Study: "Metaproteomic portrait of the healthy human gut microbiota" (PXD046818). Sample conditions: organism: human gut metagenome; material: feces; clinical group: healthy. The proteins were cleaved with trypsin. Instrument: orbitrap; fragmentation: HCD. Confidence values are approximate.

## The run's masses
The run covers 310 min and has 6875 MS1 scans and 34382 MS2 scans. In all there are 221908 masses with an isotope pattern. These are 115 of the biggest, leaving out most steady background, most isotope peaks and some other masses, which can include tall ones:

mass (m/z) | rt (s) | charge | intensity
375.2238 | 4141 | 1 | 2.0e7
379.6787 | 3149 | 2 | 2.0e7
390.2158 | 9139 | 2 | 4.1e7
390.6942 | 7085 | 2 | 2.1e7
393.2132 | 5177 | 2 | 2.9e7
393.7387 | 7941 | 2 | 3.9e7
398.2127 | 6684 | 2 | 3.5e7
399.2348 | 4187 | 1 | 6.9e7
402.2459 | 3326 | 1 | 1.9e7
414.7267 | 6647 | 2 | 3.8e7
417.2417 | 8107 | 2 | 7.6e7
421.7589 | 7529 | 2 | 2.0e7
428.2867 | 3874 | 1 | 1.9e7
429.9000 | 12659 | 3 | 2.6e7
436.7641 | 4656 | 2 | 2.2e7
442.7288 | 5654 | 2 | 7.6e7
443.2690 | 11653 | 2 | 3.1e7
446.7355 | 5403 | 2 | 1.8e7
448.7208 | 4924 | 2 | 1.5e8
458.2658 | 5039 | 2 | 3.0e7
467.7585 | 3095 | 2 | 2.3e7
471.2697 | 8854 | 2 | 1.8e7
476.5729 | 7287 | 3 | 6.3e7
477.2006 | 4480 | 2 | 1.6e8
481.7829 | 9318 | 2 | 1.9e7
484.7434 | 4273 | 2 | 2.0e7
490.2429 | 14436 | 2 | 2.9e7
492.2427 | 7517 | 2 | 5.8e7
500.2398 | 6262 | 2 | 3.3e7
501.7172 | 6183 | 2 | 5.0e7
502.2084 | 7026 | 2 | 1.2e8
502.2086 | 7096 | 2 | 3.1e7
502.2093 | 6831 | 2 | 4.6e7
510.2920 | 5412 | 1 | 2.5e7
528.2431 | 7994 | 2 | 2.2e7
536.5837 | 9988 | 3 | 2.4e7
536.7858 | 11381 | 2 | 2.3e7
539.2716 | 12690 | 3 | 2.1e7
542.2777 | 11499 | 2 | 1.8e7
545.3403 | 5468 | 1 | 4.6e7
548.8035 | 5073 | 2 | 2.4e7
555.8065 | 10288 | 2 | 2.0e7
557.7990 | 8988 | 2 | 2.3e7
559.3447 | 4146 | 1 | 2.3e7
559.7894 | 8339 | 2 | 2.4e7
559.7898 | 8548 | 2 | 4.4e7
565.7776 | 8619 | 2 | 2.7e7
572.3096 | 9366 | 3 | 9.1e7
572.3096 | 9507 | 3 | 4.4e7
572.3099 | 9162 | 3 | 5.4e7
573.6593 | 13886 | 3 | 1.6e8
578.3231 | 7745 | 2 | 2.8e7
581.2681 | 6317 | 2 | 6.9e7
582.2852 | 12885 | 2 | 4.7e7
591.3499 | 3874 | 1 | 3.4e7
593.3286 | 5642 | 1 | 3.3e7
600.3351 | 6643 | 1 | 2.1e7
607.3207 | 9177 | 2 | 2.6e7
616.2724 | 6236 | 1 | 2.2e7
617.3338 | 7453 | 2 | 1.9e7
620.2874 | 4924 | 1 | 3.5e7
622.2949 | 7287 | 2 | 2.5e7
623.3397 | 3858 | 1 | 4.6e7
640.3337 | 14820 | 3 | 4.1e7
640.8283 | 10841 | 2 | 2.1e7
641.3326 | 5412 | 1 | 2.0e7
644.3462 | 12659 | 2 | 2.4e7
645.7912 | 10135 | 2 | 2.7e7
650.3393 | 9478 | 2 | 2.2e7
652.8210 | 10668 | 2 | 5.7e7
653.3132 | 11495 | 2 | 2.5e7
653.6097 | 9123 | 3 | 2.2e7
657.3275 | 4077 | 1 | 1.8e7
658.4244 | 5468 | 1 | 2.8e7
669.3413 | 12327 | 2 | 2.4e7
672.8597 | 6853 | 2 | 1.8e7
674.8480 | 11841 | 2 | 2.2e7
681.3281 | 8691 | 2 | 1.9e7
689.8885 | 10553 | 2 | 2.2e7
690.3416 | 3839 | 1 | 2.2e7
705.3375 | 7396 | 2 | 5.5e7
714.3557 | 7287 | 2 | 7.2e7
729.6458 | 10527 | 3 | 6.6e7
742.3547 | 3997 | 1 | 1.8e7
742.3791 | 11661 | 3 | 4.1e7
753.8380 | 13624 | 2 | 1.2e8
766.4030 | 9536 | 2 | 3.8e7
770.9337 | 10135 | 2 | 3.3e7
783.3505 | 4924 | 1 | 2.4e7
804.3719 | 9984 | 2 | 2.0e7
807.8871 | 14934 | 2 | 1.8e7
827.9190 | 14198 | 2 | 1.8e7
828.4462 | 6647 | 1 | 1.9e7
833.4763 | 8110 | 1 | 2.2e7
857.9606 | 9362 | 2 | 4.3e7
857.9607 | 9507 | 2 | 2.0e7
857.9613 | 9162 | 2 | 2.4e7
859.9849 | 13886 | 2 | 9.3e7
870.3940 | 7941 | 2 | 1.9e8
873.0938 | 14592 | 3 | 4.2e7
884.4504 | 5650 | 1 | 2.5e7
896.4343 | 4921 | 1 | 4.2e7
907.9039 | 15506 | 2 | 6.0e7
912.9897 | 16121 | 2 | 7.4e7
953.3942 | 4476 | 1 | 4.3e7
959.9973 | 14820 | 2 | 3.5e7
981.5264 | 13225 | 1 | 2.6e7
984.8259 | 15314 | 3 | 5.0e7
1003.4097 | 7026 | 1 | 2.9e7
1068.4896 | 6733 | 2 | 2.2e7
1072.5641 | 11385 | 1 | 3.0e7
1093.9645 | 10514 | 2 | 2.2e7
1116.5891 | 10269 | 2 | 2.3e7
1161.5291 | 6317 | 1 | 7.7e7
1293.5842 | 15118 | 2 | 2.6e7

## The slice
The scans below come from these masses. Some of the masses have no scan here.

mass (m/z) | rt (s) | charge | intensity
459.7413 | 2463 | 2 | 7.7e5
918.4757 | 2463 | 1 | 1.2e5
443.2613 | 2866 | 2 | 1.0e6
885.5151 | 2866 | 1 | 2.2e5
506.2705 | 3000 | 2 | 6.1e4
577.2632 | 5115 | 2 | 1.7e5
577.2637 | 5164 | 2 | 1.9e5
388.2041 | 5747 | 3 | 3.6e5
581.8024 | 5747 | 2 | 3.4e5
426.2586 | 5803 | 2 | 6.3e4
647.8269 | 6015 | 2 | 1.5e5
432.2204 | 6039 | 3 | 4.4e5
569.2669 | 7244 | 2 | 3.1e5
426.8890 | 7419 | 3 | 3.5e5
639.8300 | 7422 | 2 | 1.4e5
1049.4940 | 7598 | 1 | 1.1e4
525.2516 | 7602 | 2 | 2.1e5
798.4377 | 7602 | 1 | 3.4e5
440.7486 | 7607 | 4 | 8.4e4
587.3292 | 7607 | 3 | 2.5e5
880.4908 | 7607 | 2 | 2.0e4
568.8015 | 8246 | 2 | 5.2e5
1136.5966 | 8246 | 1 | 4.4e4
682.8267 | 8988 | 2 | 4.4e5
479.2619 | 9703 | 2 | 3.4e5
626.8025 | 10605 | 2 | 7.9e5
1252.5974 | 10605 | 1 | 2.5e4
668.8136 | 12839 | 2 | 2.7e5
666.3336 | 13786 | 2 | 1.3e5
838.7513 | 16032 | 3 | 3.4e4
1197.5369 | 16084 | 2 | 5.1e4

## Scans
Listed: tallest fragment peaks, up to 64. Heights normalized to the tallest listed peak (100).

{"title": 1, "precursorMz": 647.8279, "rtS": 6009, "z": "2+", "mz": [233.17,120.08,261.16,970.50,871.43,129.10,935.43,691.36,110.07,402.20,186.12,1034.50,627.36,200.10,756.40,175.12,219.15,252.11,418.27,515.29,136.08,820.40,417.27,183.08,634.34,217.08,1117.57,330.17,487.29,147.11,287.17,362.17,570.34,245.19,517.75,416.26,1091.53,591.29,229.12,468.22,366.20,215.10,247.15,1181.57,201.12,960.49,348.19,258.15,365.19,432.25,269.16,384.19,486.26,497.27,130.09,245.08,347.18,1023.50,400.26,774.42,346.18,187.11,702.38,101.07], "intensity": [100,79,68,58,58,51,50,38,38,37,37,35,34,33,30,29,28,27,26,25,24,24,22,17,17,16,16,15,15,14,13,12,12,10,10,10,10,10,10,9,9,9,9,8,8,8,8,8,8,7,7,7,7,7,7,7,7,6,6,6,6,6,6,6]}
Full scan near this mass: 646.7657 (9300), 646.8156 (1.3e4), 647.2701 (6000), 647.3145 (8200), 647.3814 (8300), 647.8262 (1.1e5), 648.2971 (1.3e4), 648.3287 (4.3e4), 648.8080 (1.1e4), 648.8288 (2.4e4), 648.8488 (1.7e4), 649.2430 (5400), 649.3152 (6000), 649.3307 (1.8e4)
ID: IFVDEGPSM[+15.9949]KR, firm
Peak assignments:
immonium F 120.08
y1 175.12
a2 233.17
b2 261.16
y6^2 346.18
internal FVD 362.17
y8^2 468.22
y9^2 517.75
y5-CH4SO 570.34
y10^2 591.29
y6-CH4SO 627.36
y5 634.34
y6 691.36
y7-CH4SO 756.40
y7 820.40
y8-CH4SO 871.43
y8 935.43
y9-CH4SO 970.50
y9 1034.50
y10-CH4SO 1117.57
y10 1181.57

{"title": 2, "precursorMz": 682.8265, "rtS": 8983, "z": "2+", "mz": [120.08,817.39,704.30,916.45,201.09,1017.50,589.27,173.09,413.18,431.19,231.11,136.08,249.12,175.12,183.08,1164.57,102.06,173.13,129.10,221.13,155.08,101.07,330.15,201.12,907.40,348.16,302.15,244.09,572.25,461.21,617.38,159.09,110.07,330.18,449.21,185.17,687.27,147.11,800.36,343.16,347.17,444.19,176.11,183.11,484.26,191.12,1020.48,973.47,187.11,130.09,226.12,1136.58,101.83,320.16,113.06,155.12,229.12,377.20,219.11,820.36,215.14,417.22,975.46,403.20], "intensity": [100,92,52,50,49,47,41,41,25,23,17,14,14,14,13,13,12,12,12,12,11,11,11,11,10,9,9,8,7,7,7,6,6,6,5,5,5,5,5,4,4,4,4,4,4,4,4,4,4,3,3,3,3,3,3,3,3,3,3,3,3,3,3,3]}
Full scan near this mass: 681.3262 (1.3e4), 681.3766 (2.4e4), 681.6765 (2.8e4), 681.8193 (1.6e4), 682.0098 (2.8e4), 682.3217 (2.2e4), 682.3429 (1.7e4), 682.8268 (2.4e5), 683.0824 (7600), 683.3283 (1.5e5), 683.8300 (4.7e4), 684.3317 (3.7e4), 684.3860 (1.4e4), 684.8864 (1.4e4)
ID: EAFTVIDQNRDG, firm
Peak assignments:
immonium Q 101.07
a1 102.06
immonium F 120.08
a2 173.09
internal TV-CO 173.13
b2-H2O 183.08
internal TV-H2O 183.11
internal AF-CO 191.12
b2 201.09
internal TV 201.12
internal AF 219.11
internal FT-CO 221.13
internal ID 229.12
internal FT-H2O 231.11
internal DQ 244.09
internal FT 249.12
a3 320.16
b3-H2O 330.15
y3 347.17
b3 348.16
b4-H2O 431.19
y4-NH3 444.19
b4 449.21
y4 461.21
y5-NH3 572.25
y5 589.27
y6-NH3 687.27
y6 704.30
y7-NH3 800.36
y7 817.39
y8 916.45
y9 1017.50
y10 1164.57

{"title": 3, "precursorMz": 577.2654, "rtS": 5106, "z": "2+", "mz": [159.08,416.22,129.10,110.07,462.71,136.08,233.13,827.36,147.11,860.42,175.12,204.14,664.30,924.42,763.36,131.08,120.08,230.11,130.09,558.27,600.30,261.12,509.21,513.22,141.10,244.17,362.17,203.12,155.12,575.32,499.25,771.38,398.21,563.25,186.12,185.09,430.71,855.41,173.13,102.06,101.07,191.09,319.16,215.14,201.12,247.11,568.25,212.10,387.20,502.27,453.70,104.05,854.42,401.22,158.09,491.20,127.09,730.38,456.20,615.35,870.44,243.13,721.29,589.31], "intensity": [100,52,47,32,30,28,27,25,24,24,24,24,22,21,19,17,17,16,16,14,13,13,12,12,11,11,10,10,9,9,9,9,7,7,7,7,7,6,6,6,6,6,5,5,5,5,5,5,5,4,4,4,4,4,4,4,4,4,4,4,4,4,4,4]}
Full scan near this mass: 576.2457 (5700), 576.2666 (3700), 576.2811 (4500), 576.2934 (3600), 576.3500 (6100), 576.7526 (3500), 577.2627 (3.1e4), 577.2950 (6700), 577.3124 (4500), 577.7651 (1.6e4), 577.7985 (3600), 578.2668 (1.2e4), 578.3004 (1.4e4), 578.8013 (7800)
ID: TGAPYTM[+15.9949]PDGK, firm
Peak assignments:
immonium M 104.05
y1-H2O 129.10
y1-NH3 130.09
a2 131.08
immonium Y 136.08
y1 147.11
b2 159.08
y2-H2O 186.12
y2 204.14
b3-H2O 212.10
b3 230.11
internal PY-CO 233.13
internal PY 261.12
y3 319.16
internal PYT 362.17
y4-H2O 398.21
y4 416.22
y8-CH4SO^2 430.71
y8-H2O^2 453.70
y8^2 462.71
y5-CH4SO 499.25
internal PYTM[+15.9949] 509.21
y5 563.25
precursor-H2O^2 568.25
y6-CH4SO 600.30
y6 664.30
internal PYTM[+15.9949]PD 721.29
y7-CH4SO 763.36
y7 827.36
y8-CH4SO 860.42
y8 924.42

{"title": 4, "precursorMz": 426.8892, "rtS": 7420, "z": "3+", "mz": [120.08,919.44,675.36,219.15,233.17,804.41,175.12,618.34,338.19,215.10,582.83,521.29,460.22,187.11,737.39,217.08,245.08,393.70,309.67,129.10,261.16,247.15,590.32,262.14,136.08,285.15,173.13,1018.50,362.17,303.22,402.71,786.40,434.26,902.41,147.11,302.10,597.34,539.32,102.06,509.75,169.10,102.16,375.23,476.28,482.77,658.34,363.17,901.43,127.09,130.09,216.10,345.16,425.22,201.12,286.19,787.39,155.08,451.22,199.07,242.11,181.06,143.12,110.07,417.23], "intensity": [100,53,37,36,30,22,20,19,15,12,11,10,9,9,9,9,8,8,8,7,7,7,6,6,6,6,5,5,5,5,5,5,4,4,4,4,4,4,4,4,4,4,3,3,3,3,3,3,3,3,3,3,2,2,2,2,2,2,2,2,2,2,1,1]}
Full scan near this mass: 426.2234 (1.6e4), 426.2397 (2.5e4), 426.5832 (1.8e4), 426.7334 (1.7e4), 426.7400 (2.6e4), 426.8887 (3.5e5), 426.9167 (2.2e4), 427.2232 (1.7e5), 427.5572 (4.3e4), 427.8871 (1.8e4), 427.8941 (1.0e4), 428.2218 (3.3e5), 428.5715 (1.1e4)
Relative to scan 1, the neutral mass is about 16.00 Da lighter. Recurring here: that scan's b2 and y1. Shifted by that mass, divided by the ion's charge: scan 1's y5 to 618.34, y6 to 675.36, y6^2 to 338.19, y7 to 804.41, y8 to 919.44.
ID: IFVDEGPSMKR, firm
Peak assignments:
immonium E 102.06
immonium F 120.08
internal GP-CO 127.09
internal GP 155.08
y1 175.12
internal VD-CO 187.11
internal VD 215.10
internal DE-CO 217.08
internal FV-CO 219.15
a2 233.17
internal GPS 242.11
internal DE 245.08
internal FV 247.15
b2 261.16
y2-NH3 286.19
internal DEG 302.10
y2 303.22
y5^2 309.67
y6^2 338.19
internal FVD 362.17
y7-H2O^2 393.70
y7^2 402.71
y3-NH3 417.23
y3 434.26
y8-H2O^2 451.22
y8^2 460.22
y9^2 509.75
y4 521.29
y5 618.34
y6-NH3 658.34
y6 675.36
y7-H2O 786.40
y7-NH3 787.39
y7 804.41
y8-H2O 901.43
y8-NH3 902.41
y8 919.44
y9 1018.50

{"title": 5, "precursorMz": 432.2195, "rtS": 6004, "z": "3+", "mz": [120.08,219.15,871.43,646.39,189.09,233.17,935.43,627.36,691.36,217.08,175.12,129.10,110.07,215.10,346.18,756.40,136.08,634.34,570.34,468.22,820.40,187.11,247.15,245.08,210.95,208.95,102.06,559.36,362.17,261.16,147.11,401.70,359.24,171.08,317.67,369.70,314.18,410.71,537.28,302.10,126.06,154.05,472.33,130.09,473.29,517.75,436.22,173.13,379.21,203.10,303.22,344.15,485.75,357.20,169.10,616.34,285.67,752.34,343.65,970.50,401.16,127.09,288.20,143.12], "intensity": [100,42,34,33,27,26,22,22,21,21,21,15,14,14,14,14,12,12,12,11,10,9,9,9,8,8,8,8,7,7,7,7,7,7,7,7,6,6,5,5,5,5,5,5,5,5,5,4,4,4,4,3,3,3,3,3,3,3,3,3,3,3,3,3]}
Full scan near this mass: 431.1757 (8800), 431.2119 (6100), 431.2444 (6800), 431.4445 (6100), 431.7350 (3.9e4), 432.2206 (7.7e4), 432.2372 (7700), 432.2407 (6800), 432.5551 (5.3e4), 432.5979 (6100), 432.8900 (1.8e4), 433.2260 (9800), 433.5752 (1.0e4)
Same neutral mass as scan 1, at another charge and at about the same time. Recurring here: that scan's y1, y5, y6, y6^2, y7, y8, y8^2 and y9^2.
ID: IFVDEGPSM[+15.9949]KR, firm
Peak assignments:
immonium E 102.06
immonium F 120.08
y1 175.12
a2 233.17
b2 261.16
y5-CH4SO^2 285.67
internal DEG 302.10
y2 303.22
y6-CH4SO^2 314.18
y5^2 317.67
internal VDE 344.15
y6^2 346.18
internal FVD 362.17
y7-H2O^2 401.70
y7^2 410.71
y8-CH4SO^2 436.22
y8^2 468.22
y4-CH4SO 473.29
y9-CH4SO^2 485.75
y9^2 517.75
y4 537.28
y5-CH4SO 570.34
y6-CH4SO 627.36
y5 634.34
y6 691.36
y7-CH4SO 756.40
y7 820.40
y8-CH4SO 871.43
y8 935.43
y9-CH4SO 970.50

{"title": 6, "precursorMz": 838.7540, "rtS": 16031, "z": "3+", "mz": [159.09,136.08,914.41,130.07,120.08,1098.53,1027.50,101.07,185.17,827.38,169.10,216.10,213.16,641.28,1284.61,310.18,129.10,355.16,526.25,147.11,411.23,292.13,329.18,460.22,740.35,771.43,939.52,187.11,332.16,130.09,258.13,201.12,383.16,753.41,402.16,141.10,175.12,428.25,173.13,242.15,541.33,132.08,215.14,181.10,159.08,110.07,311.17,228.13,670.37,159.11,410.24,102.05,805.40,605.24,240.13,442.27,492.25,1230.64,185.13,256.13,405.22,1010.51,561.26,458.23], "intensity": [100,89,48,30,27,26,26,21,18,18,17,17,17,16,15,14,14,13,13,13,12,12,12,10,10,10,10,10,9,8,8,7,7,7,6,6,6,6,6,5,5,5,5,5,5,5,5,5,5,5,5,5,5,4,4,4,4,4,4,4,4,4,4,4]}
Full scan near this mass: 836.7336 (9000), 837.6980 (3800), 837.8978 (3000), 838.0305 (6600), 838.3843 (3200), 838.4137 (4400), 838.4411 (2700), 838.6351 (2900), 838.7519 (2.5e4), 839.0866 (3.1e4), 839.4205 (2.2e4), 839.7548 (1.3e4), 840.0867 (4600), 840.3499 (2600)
ID: no confident match

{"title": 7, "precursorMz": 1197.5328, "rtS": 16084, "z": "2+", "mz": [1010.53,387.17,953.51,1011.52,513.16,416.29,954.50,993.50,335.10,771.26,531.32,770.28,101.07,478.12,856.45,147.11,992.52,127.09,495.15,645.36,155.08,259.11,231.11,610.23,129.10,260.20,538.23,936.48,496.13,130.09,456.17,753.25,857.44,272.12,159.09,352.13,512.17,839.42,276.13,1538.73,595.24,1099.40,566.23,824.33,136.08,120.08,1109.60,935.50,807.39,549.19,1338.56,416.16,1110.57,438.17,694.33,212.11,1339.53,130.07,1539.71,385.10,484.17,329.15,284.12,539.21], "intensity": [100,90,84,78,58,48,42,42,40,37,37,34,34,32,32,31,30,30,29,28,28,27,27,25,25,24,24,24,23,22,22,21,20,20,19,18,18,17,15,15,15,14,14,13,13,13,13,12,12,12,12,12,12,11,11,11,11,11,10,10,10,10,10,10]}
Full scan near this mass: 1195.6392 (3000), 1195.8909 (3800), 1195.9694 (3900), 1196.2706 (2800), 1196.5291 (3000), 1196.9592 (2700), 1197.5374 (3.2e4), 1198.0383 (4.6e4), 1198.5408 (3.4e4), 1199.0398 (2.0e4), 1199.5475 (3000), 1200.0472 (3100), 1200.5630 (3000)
ID: unassigned

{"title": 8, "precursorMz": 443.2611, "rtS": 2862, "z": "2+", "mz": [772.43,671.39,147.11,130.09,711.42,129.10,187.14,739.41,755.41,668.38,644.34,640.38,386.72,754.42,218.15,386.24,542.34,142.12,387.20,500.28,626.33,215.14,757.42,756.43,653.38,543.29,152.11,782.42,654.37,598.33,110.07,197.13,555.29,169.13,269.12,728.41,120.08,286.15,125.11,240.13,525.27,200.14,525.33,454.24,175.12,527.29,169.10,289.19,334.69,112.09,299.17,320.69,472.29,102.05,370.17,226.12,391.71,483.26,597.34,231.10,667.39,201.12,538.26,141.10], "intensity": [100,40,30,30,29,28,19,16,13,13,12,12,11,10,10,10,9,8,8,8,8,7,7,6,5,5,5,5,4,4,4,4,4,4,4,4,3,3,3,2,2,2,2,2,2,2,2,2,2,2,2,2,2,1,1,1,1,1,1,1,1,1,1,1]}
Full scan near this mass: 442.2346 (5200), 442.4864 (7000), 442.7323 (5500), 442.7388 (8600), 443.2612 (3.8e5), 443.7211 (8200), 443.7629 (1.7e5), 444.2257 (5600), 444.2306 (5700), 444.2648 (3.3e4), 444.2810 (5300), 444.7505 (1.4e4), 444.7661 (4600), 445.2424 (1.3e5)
ID: LTERPAAK, firm
Peak assignments:
immonium E 102.05
immonium R-NH3 112.09
y1-H2O 129.10
y1-NH3 130.09
internal PA-CO 141.10
y1 147.11
internal PA 169.10
a2 187.14
b2-H2O 197.13
y2-H2O 200.14
y2-NH3 201.12
b2 215.14
y2 218.15
internal TE 231.10
internal PAA 240.13
internal ER 286.15
y3 289.19
b5^2 299.17
b6^2 334.69
y4 386.24
y7^2 386.72
internal ERPA 454.24
a4 472.29
b4-NH3 483.26
b4 500.28
y5 542.34
b5 597.34
a6 640.38
y6-H2O 653.38
b6 668.38
y6 671.39
a7 711.42
b7 739.41
y7-H2O 754.42
y7-NH3 755.41
y7 772.43

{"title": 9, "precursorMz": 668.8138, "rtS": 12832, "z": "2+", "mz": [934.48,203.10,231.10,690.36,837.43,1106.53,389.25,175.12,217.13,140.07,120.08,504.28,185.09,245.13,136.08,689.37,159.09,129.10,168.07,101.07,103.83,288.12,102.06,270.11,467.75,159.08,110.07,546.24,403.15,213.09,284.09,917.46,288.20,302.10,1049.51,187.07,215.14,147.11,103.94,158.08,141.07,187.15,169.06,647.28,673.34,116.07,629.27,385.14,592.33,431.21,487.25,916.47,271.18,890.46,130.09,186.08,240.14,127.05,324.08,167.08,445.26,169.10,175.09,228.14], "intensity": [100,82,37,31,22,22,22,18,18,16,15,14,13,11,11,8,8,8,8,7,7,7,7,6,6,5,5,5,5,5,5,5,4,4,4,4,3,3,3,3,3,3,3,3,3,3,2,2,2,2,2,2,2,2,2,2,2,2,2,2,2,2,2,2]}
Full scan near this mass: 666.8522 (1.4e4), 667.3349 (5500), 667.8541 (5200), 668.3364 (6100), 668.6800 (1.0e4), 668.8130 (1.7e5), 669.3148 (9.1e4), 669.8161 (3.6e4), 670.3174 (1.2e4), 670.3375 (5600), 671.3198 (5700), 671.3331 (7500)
ID: TEGDPFWDTIR, firm
Peak assignments:
immonium E 102.06
immonium F 120.08
internal EG-CO 159.08
immonium W 159.09
internal EG-H2O 169.06
y1 175.12
internal EG 187.07
internal TI-CO 187.15
a2 203.10
b2-H2O 213.09
internal TI 215.14
internal PF-CO 217.13
b2 231.10
internal PF 245.13
b3-H2O 270.11
y2-NH3 271.18
internal EGD-H2O 284.09
b3 288.12
y2 288.20
internal EGD 302.10
b4-H2O 385.14
y3 389.25
b4 403.15
internal PFW 431.21
y7^2 467.75
y4-NH3 487.25
y4 504.28
internal DPFW 546.24
y5-NH3 673.34
y5 690.36
y6 837.43
y7-H2O 916.47
y7-NH3 917.46
y7 934.48
y8 1049.51
y9 1106.53

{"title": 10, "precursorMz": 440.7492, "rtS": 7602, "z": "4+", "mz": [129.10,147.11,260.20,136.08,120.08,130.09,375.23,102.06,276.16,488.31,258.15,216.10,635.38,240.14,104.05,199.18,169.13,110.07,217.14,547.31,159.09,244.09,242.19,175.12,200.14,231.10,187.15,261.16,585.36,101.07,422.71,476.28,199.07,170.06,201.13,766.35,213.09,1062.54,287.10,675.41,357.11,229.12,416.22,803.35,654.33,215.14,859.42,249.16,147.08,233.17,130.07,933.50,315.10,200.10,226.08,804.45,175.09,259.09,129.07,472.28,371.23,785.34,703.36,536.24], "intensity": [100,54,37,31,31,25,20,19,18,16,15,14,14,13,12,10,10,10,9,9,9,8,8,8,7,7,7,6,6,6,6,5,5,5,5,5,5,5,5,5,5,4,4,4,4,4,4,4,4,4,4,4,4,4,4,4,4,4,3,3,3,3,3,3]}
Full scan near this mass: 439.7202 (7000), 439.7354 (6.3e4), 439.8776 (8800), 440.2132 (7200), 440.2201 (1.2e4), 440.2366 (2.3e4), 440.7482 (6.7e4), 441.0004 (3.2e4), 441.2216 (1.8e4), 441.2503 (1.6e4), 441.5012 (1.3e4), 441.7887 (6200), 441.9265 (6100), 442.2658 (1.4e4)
ID: LLKETLEEEKATDIK, firm
Peak assignments:
immonium E 102.06
y1-H2O 129.10
y1-NH3 130.09
y1 147.11
b3-H2O^2 169.13
a2 199.18
y2-H2O 242.19
y2 260.20
internal LKE 371.23
y3 375.23
internal KATD 416.22
internal LKET 472.28
y4 476.28
y5 547.31
b5 585.36
y6 675.41
y12^2 703.36
y7 804.45
y8 933.50
y9 1062.54

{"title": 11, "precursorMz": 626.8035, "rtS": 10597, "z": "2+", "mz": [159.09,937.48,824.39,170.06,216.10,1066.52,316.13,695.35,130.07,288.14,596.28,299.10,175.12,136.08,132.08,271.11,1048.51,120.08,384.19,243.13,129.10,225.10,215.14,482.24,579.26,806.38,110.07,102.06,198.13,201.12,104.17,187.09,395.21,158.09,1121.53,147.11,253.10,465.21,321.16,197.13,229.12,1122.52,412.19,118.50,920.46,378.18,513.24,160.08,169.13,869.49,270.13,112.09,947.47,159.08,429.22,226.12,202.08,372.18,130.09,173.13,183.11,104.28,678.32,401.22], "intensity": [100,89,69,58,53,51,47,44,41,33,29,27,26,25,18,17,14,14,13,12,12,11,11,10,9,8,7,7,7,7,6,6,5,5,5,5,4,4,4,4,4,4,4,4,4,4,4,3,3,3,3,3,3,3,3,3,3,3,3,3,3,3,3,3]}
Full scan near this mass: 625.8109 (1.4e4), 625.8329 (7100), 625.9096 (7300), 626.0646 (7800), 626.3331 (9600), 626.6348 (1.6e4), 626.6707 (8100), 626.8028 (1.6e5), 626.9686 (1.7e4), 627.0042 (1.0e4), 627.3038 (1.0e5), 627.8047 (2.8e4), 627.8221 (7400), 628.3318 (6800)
ID: WEIEVNSGYR, firm
Peak assignments:
immonium E 102.06
immonium R-NH3 112.09
immonium Y 136.08
y1-NH3 158.09
immonium W 159.09
y1 175.12
internal EV-CO 201.12
internal NS 202.08
internal EI-CO 215.14
internal EV 229.12
internal EI 243.13
a2 288.14
b2 316.13
y2-NH3 321.16
internal EIE 372.18
y3-NH3 378.18
y3 395.21
a3 401.22
b3 429.22
y4-NH3 465.21
y4 482.24
y5-NH3 579.26
y5 596.28
y6-NH3 678.32
y6 695.35
y7-H2O 806.38
y7 824.39
y8-NH3 920.46
y8 937.48
y9-H2O 1048.51
y9 1066.52

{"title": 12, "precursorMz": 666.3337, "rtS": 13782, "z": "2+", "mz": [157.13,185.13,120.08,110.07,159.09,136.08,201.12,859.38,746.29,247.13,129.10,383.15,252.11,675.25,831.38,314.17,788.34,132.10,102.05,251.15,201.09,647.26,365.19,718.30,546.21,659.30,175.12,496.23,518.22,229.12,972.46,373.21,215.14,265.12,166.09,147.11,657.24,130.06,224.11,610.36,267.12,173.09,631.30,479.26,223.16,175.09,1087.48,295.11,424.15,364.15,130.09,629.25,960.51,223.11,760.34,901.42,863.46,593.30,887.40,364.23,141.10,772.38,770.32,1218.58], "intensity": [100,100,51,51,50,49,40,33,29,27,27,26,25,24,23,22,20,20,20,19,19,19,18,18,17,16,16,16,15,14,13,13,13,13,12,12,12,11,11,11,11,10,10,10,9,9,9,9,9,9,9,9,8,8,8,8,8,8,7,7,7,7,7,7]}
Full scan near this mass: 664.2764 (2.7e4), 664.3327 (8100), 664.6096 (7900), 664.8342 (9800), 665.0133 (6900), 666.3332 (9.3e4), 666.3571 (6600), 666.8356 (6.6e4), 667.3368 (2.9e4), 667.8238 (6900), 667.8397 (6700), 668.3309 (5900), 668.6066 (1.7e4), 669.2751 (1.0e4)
ID: IAEYMNHLIDI, firm
Peak assignments:
immonium E 102.05
immonium H 110.07
y1 132.10
immonium Y 136.08
a2 157.13
b2 185.13
y2-H2O 229.12
y2 247.13
b3 314.17
internal AEY 364.15
internal HLI 364.23
internal NHL 365.19
internal MNH 383.15
internal EYM 424.15
internal HLID 479.26
internal MNHL 496.23
internal YMNH 546.21
y5 610.36
a7 831.38
b7 859.38
b8 972.46
y10 1218.58

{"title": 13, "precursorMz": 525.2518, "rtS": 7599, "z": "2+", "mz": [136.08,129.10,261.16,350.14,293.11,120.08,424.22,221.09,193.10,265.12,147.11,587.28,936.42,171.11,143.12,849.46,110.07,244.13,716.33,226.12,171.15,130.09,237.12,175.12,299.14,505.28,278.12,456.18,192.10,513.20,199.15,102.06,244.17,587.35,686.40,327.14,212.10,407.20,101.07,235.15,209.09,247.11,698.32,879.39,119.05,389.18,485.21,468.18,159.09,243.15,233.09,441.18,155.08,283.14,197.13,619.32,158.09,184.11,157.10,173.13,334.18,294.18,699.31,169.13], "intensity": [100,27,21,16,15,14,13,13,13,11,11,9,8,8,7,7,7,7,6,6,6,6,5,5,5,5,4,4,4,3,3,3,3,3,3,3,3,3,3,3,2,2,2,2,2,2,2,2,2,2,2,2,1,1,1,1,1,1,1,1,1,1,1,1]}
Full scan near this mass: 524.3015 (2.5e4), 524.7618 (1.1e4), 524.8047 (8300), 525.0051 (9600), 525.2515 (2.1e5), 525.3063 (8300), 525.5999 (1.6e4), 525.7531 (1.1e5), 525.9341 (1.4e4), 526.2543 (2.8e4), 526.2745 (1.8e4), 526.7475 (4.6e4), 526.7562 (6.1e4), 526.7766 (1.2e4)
ID: LGYEYYNK, firm
Peak assignments:
immonium E 102.06
y1-H2O 129.10
y1-NH3 130.09
immonium Y 136.08
a2 143.12
y1 147.11
b2 171.11
internal GY-CO 193.10
internal GY 221.09
y2-H2O 243.15
y2-NH3 244.13
y2 261.16
internal YE-CO 265.12
internal YN 278.12
internal YE 293.11
internal YY-CO 299.14
internal YY 327.14
b3 334.18
internal GYE 350.14
y3-NH3 407.20
y3 424.22
internal YYN 441.18
internal YEY 456.18
internal GYEY 513.20
y5-H2O 698.32
y5 716.33
y6 879.39
y7 936.42

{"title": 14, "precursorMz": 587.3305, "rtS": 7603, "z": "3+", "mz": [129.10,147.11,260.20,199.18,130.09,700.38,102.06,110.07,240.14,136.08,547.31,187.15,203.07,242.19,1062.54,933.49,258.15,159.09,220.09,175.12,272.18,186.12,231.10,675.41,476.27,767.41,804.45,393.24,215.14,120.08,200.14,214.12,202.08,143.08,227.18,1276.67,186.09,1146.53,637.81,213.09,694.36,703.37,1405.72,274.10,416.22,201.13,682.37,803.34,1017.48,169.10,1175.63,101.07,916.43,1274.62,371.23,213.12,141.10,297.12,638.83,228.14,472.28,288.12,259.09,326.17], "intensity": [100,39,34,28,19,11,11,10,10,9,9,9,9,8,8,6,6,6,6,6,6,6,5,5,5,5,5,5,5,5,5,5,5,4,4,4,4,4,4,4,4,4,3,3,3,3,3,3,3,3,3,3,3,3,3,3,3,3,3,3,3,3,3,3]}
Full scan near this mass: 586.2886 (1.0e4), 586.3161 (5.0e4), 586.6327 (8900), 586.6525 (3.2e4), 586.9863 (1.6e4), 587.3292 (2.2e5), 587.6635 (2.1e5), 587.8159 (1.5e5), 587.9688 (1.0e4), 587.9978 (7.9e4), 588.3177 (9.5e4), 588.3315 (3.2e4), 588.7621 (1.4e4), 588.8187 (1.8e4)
The same neutral mass as scan 10, in a different charge state and at about the same time. Recurring here: that scan's y2, y4, y5, y6, y7, y8, y9 and y12^2.
ID: LLKETLEEEKATDIK, firm
Peak assignments:
immonium E 102.06
y1-H2O 129.10
y1-NH3 130.09
y1 147.11
a2 199.18
b2 227.18
y2-H2O 242.19
y2 260.20
internal ATD 288.12
internal LKE 371.23
internal KATD 416.22
internal LKET 472.28
y4 476.27
y5 547.31
y6 675.41
y12-H2O^2 694.36
y12^2 703.37
y13^2 767.41
y7 804.45
y8 933.49
y9 1062.54
y10 1175.63
y11 1276.67
y12 1405.72

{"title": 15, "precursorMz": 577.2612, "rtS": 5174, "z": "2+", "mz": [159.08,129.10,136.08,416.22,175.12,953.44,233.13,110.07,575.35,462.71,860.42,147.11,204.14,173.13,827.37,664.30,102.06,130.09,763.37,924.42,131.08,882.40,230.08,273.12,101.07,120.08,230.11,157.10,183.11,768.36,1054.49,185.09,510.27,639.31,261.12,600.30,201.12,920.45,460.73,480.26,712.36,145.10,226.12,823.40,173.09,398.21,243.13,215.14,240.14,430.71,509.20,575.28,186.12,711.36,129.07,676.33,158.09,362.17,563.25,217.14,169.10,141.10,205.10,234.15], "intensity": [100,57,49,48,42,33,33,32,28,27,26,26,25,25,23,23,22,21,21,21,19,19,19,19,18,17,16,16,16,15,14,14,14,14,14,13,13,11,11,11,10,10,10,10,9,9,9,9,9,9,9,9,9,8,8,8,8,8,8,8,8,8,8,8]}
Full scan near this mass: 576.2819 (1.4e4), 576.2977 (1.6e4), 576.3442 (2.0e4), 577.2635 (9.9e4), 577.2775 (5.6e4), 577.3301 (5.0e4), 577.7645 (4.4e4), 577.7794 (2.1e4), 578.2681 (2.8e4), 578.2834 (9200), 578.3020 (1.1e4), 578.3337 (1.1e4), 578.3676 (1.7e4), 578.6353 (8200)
Same precursor as scan 3. The peaks in common include scan 3's y1, y2, y4, y5, y6, y7, y8 and y8^2.
ID: TGAPYTM[+15.9949]PDGK, firm
Peak assignments:
y1-H2O 129.10
y1-NH3 130.09
a2 131.08
immonium Y 136.08
y1 147.11
b2 159.08
y2-H2O 186.12
y2 204.14
internal GAP 226.12
b3 230.11
internal PYT 362.17
y4-H2O 398.21
y4 416.22
y8-CH4SO^2 430.71
y8^2 462.71
y5 563.25
y6-CH4SO 600.30
y6 664.30
y7-CH4SO 763.37
y7 827.37
y8-CH4SO 860.42
y8 924.42

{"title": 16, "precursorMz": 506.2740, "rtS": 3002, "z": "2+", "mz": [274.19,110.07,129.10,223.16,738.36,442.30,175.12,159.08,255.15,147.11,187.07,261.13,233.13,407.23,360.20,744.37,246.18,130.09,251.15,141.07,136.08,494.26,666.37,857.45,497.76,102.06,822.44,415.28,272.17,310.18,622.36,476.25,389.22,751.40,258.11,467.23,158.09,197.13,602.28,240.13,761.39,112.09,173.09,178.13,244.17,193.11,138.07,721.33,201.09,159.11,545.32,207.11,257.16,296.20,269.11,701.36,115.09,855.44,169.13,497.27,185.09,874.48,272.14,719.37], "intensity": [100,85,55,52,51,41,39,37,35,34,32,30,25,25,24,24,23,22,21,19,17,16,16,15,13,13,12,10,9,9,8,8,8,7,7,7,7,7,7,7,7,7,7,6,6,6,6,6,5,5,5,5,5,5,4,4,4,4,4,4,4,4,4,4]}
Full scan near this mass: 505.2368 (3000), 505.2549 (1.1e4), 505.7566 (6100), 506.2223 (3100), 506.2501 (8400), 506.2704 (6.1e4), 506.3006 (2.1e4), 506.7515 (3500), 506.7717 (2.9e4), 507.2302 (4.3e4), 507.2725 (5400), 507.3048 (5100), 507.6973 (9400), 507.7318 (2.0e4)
ID: HITDRDVR, firm
Peak assignments:
immonium H 110.07
immonium R-NH3 112.09
y1-NH3 158.09
y1 175.12
a2 223.16
b2 251.15
y2-NH3 257.16
internal DR 272.14
y2 274.19
y3 389.22
b4 467.23
precursor-H2O^2 497.27
precursor-NH3^2 497.76
y4 545.32
b6-NH3 721.33
b6 738.36
y6-NH3 744.37
y6 761.39
y7-NH3 857.45
y7 874.48

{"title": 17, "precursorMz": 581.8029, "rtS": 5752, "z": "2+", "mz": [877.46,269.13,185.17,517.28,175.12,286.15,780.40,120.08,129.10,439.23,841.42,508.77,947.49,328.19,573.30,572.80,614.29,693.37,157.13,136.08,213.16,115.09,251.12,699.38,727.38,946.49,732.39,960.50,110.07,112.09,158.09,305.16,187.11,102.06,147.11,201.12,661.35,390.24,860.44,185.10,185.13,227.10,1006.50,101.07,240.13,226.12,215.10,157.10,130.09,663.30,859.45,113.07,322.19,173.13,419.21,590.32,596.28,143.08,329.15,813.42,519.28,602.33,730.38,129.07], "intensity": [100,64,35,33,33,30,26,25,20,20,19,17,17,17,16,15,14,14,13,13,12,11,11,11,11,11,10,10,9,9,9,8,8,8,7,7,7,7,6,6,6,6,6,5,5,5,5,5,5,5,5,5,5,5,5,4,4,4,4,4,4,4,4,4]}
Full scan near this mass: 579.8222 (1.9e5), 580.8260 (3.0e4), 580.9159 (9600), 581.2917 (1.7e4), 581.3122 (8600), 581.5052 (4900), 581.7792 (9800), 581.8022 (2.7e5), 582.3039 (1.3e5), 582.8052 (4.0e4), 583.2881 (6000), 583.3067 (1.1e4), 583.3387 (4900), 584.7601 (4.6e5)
ID: ERPSGSINFR, firm
Peak assignments:
a1 102.06
immonium R-NH3 112.09
immonium F 120.08
y1-NH3 158.09
internal SI-CO 173.13
y1 175.12
internal SI 201.12
b2-NH3 269.13
b2 286.15
y2-NH3 305.16
y2 322.19
internal PSGS 329.15
y3-NH3 419.21
y8^2 439.23
y9-NH3^2 508.77
y9^2 517.28
precursor-H2O^2 572.80
precursor-H2O^2 M+1 573.30
b6-H2O 596.28
b6 614.29
y6 693.37
a7 699.38
b7 727.38
y7 780.40
a8 813.42
b8 841.42
y8-H2O 859.45
y8-NH3 860.44
y8 877.46

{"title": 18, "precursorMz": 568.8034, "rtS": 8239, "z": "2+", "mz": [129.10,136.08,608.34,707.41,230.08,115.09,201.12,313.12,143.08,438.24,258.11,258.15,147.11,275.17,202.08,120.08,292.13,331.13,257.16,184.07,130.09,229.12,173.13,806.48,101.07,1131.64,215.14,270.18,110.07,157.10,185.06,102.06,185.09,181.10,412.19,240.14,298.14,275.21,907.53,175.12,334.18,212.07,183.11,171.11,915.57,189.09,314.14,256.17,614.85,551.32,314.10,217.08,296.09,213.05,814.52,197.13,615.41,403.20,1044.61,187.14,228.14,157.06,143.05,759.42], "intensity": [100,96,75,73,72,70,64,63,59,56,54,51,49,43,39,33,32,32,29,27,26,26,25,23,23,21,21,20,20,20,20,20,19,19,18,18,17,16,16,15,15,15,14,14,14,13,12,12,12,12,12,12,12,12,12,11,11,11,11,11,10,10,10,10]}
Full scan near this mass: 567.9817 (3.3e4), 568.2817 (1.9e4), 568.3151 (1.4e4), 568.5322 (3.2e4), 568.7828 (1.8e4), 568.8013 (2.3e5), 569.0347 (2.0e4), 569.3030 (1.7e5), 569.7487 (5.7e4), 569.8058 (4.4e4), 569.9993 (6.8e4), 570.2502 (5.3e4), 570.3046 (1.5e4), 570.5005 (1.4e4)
ID: NDTVVGLYQK, firm
Peak assignments:
immonium Q 101.07
y1-H2O 129.10
y1-NH3 130.09
immonium Y 136.08
y1 147.11
internal VG 157.10
internal GL 171.11
internal TV-CO 173.13
internal TV-H2O 183.11
internal DT-CO 189.09
internal TV 201.12
a2 202.08
b2-H2O 212.07
b2-NH3 213.05
internal DT 217.08
b2 230.08
internal VVG 256.17
y2-H2O 257.16
y2-NH3 258.15
internal VGL 270.18
y2 275.17
internal YQ 292.13
b3-H2O 313.12
b3-NH3 314.10
b3 331.13
internal GLY 334.18
b4-H2O 412.19
y3 438.24
y4 551.32
y5 608.34
y6 707.41
y7 806.48
y8 907.53

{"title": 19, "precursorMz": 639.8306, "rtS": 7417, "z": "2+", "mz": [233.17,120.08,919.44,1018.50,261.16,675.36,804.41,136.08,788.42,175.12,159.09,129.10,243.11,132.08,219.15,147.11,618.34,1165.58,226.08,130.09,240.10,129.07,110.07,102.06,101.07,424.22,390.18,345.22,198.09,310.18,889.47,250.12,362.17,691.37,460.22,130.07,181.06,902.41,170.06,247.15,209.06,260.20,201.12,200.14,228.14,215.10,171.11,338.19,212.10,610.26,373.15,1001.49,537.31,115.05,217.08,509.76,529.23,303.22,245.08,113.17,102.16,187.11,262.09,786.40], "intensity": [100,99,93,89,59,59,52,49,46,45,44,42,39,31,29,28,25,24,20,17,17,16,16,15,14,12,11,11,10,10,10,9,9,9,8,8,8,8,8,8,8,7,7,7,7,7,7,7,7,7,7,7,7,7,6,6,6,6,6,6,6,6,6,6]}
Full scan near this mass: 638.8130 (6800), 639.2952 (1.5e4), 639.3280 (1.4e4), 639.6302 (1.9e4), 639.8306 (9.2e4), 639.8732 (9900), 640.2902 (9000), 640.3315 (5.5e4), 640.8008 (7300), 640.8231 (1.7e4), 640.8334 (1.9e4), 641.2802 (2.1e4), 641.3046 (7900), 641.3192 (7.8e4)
Same neutral mass as scan 4, in a different charge state and at about the same time. The peaks in common include that scan's y5, y6, y6^2, y7, y8, y8^2, y9 and y9^2.
ID: IFVDEGPSMKR, firm
Peak assignments:
immonium E 102.06
immonium F 120.08
y1 175.12
internal VD-CO 187.11
internal VD 215.10
internal DE-CO 217.08
internal FV-CO 219.15
a2 233.17
internal DE 245.08
internal FV 247.15
b2 261.16
y2 303.22
y6^2 338.19
internal FVD 362.17
y8^2 460.22
y9^2 509.76
y5 618.34
y6 675.36
y7-H2O 786.40
y7 804.41
y8-NH3 902.41
y8 919.44
y9 1018.50
y10 1165.58

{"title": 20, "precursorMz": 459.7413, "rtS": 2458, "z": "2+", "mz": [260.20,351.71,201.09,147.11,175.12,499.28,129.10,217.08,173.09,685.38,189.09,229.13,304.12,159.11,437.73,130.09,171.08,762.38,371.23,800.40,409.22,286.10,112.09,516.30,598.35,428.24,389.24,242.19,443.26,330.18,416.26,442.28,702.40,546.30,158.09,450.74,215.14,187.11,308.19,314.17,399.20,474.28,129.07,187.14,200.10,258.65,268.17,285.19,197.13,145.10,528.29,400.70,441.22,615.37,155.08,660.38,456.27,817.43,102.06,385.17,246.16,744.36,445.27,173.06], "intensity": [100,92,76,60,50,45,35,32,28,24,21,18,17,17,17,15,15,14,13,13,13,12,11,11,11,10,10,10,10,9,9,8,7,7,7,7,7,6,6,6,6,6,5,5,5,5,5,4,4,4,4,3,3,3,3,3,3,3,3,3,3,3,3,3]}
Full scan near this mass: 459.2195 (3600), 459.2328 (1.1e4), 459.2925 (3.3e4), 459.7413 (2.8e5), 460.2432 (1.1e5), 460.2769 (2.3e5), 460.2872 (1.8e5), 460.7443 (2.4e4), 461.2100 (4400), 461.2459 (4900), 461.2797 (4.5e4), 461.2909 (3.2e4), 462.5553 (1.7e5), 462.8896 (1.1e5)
ID: TDSVANRR, firm
Peak assignments:
immonium R-NH3 112.09
y1-NH3 158.09
internal SV-CO 159.11
y1 175.12
internal SV 187.11
a2 189.09
b2 217.08
y4^2 258.65
b3-H2O 286.10
b3 304.12
y5^2 308.19
y6^2 351.71
b4-H2O 385.17
y7-NH3^2 400.70
y7^2 409.22
y3-NH3 428.24
y3 445.27
precursor-H2O^2 450.74
y4-NH3 499.28
y4 516.30
y5-NH3 598.35
y5 615.37
y6-NH3 685.38
y6 702.40
b7 744.36
y7-NH3 800.40
y7 817.43

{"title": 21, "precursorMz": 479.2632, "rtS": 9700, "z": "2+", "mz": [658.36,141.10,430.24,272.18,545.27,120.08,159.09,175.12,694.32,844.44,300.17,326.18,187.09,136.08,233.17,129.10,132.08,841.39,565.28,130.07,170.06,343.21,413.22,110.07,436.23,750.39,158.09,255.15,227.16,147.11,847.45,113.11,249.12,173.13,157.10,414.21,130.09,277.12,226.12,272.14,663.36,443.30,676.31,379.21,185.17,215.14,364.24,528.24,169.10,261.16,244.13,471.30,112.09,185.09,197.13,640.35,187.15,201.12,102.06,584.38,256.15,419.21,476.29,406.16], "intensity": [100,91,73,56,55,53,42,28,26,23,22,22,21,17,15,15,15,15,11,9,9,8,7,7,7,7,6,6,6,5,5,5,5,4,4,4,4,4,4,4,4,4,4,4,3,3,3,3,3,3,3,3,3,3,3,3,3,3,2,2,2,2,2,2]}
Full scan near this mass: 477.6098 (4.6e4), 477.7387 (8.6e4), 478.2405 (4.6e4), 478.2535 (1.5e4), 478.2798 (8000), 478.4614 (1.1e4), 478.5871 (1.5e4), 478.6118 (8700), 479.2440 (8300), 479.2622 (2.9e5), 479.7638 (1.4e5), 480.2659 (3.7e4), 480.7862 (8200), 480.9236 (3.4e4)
ID: LWIDSPAR, firm
Peak assignments:
immonium R-NH3 112.09
internal PA-CO 141.10
internal SP-CO 157.10
y1-NH3 158.09
immonium W 159.09
internal PA 169.10
y1 175.12
internal SP 185.09
a2 272.18
b2 300.17
y3-NH3 326.18
y3 343.21
y4-NH3 413.22
y7-NH3^2 414.21
y4 430.24
y5-NH3 528.24
y5 545.27
y6-H2O 640.35
y6 658.36
y7 844.44

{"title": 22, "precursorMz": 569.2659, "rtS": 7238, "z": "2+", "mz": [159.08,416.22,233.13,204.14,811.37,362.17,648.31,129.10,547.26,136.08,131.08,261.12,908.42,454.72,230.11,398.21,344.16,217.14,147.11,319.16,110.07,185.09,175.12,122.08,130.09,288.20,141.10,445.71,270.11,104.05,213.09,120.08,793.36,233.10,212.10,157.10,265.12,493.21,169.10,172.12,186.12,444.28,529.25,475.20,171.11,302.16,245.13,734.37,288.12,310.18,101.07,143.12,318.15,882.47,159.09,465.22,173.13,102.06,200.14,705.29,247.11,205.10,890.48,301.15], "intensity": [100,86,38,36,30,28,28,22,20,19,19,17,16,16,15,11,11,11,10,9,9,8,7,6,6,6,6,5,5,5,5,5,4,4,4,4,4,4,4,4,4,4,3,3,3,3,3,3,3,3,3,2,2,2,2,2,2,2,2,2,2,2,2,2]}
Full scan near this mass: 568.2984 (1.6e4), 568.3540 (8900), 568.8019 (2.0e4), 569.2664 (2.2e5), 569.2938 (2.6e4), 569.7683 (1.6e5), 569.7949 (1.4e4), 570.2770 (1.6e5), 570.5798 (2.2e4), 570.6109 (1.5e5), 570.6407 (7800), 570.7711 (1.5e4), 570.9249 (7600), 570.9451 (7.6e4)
Relative to scan 15, the neutral mass is about 15.99 Da lighter. Recurring here: that scan's b2, b3, y1, y2 and y4. Moved by the same mass, divided by the ion's charge: that scan's y5 to 547.26, y6 to 648.31, y7 to 811.37, y8 to 908.42, y8^2 to 454.72.
ID: TGAPYTMPDGK, firm
Peak assignments:
immonium M 104.05
y1-H2O 129.10
y1-NH3 130.09
a2 131.08
immonium Y 136.08
internal AP-CO 141.10
y1 147.11
b2 159.08
internal AP 169.10
internal PD-CO 185.09
y2-H2O 186.12
y2 204.14
internal TM-CO 205.10
b3-H2O 212.10
internal PD 213.09
b3 230.11
internal TM 233.10
internal PY-CO 233.13
internal YT-H2O 247.11
internal PY 261.12
internal YT 265.12
internal PDG 270.11
y3-H2O 301.15
y3 319.16
internal PYT-H2O 344.16
internal PYT 362.17
y4-H2O 398.21
y4 416.22
y8-H2O^2 445.71
y8^2 454.72
internal PYTM 493.21
y5-H2O 529.25
y5 547.26
y6 648.31
internal PYTMPD 705.29
y7-H2O 793.36
y7 811.37
y8 908.42

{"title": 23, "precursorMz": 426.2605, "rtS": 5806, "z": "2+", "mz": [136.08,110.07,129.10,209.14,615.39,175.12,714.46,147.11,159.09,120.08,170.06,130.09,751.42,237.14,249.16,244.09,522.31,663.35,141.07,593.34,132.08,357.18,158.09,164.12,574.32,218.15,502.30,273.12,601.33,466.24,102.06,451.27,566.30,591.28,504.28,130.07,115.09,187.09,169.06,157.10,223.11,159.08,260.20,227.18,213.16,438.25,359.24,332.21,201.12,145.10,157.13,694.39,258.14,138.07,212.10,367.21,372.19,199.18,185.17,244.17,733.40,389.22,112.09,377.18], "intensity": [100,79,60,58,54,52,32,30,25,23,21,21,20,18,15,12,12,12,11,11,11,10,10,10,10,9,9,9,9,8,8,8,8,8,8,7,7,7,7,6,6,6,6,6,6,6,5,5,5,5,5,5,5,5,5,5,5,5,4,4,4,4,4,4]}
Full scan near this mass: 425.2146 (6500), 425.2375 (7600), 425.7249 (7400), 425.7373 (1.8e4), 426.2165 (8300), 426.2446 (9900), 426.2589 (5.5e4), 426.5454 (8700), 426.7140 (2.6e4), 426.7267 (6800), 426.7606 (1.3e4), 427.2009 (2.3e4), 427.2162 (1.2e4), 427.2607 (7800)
ID: HVLLVDR, firm
Peak assignments:
immonium H 110.07
immonium R-NH3 112.09
y1-NH3 158.09
y1 175.12
a2 209.14
b2 237.14
y2-NH3 273.12
b3-H2O 332.21
y3-NH3 372.19
y3 389.22
y4 502.30
y5 615.39
y6 714.46

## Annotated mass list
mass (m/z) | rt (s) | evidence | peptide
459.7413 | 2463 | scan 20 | TDSVANRR
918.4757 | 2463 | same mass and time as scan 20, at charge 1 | TDSVANRR
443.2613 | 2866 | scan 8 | LTERPAAK
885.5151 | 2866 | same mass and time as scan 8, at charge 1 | LTERPAAK
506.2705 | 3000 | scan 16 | HITDRDVR
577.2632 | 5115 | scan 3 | TGAPYTM[+15.9949]PDGK
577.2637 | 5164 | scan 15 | TGAPYTM[+15.9949]PDGK
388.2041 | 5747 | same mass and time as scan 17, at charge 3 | ERPSGSINFR
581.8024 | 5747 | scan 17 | ERPSGSINFR
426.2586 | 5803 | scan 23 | HVLLVDR
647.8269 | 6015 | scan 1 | IFVDEGPSM[+15.9949]KR
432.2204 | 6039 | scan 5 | IFVDEGPSM[+15.9949]KR
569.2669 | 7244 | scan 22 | TGAPYTMPDGK
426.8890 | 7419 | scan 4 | IFVDEGPSMKR
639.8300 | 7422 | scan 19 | IFVDEGPSMKR
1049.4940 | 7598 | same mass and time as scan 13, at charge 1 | LGYEYYNK
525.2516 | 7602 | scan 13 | LGYEYYNK
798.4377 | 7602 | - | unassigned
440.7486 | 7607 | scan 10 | LLKETLEEEKATDIK
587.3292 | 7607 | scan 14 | LLKETLEEEKATDIK
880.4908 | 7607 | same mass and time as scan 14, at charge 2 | LLKETLEEEKATDIK
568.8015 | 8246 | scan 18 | NDTVVGLYQK
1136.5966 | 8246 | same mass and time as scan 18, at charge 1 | NDTVVGLYQK
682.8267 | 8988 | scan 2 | EAFTVIDQNRDG
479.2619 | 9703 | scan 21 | LWIDSPAR
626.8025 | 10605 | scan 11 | WEIEVNSGYR
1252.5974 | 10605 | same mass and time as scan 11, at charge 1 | WEIEVNSGYR
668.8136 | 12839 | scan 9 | TEGDPFWDTIR
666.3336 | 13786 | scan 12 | IAEYMNHLIDI
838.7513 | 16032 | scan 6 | unassigned
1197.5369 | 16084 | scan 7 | unassigned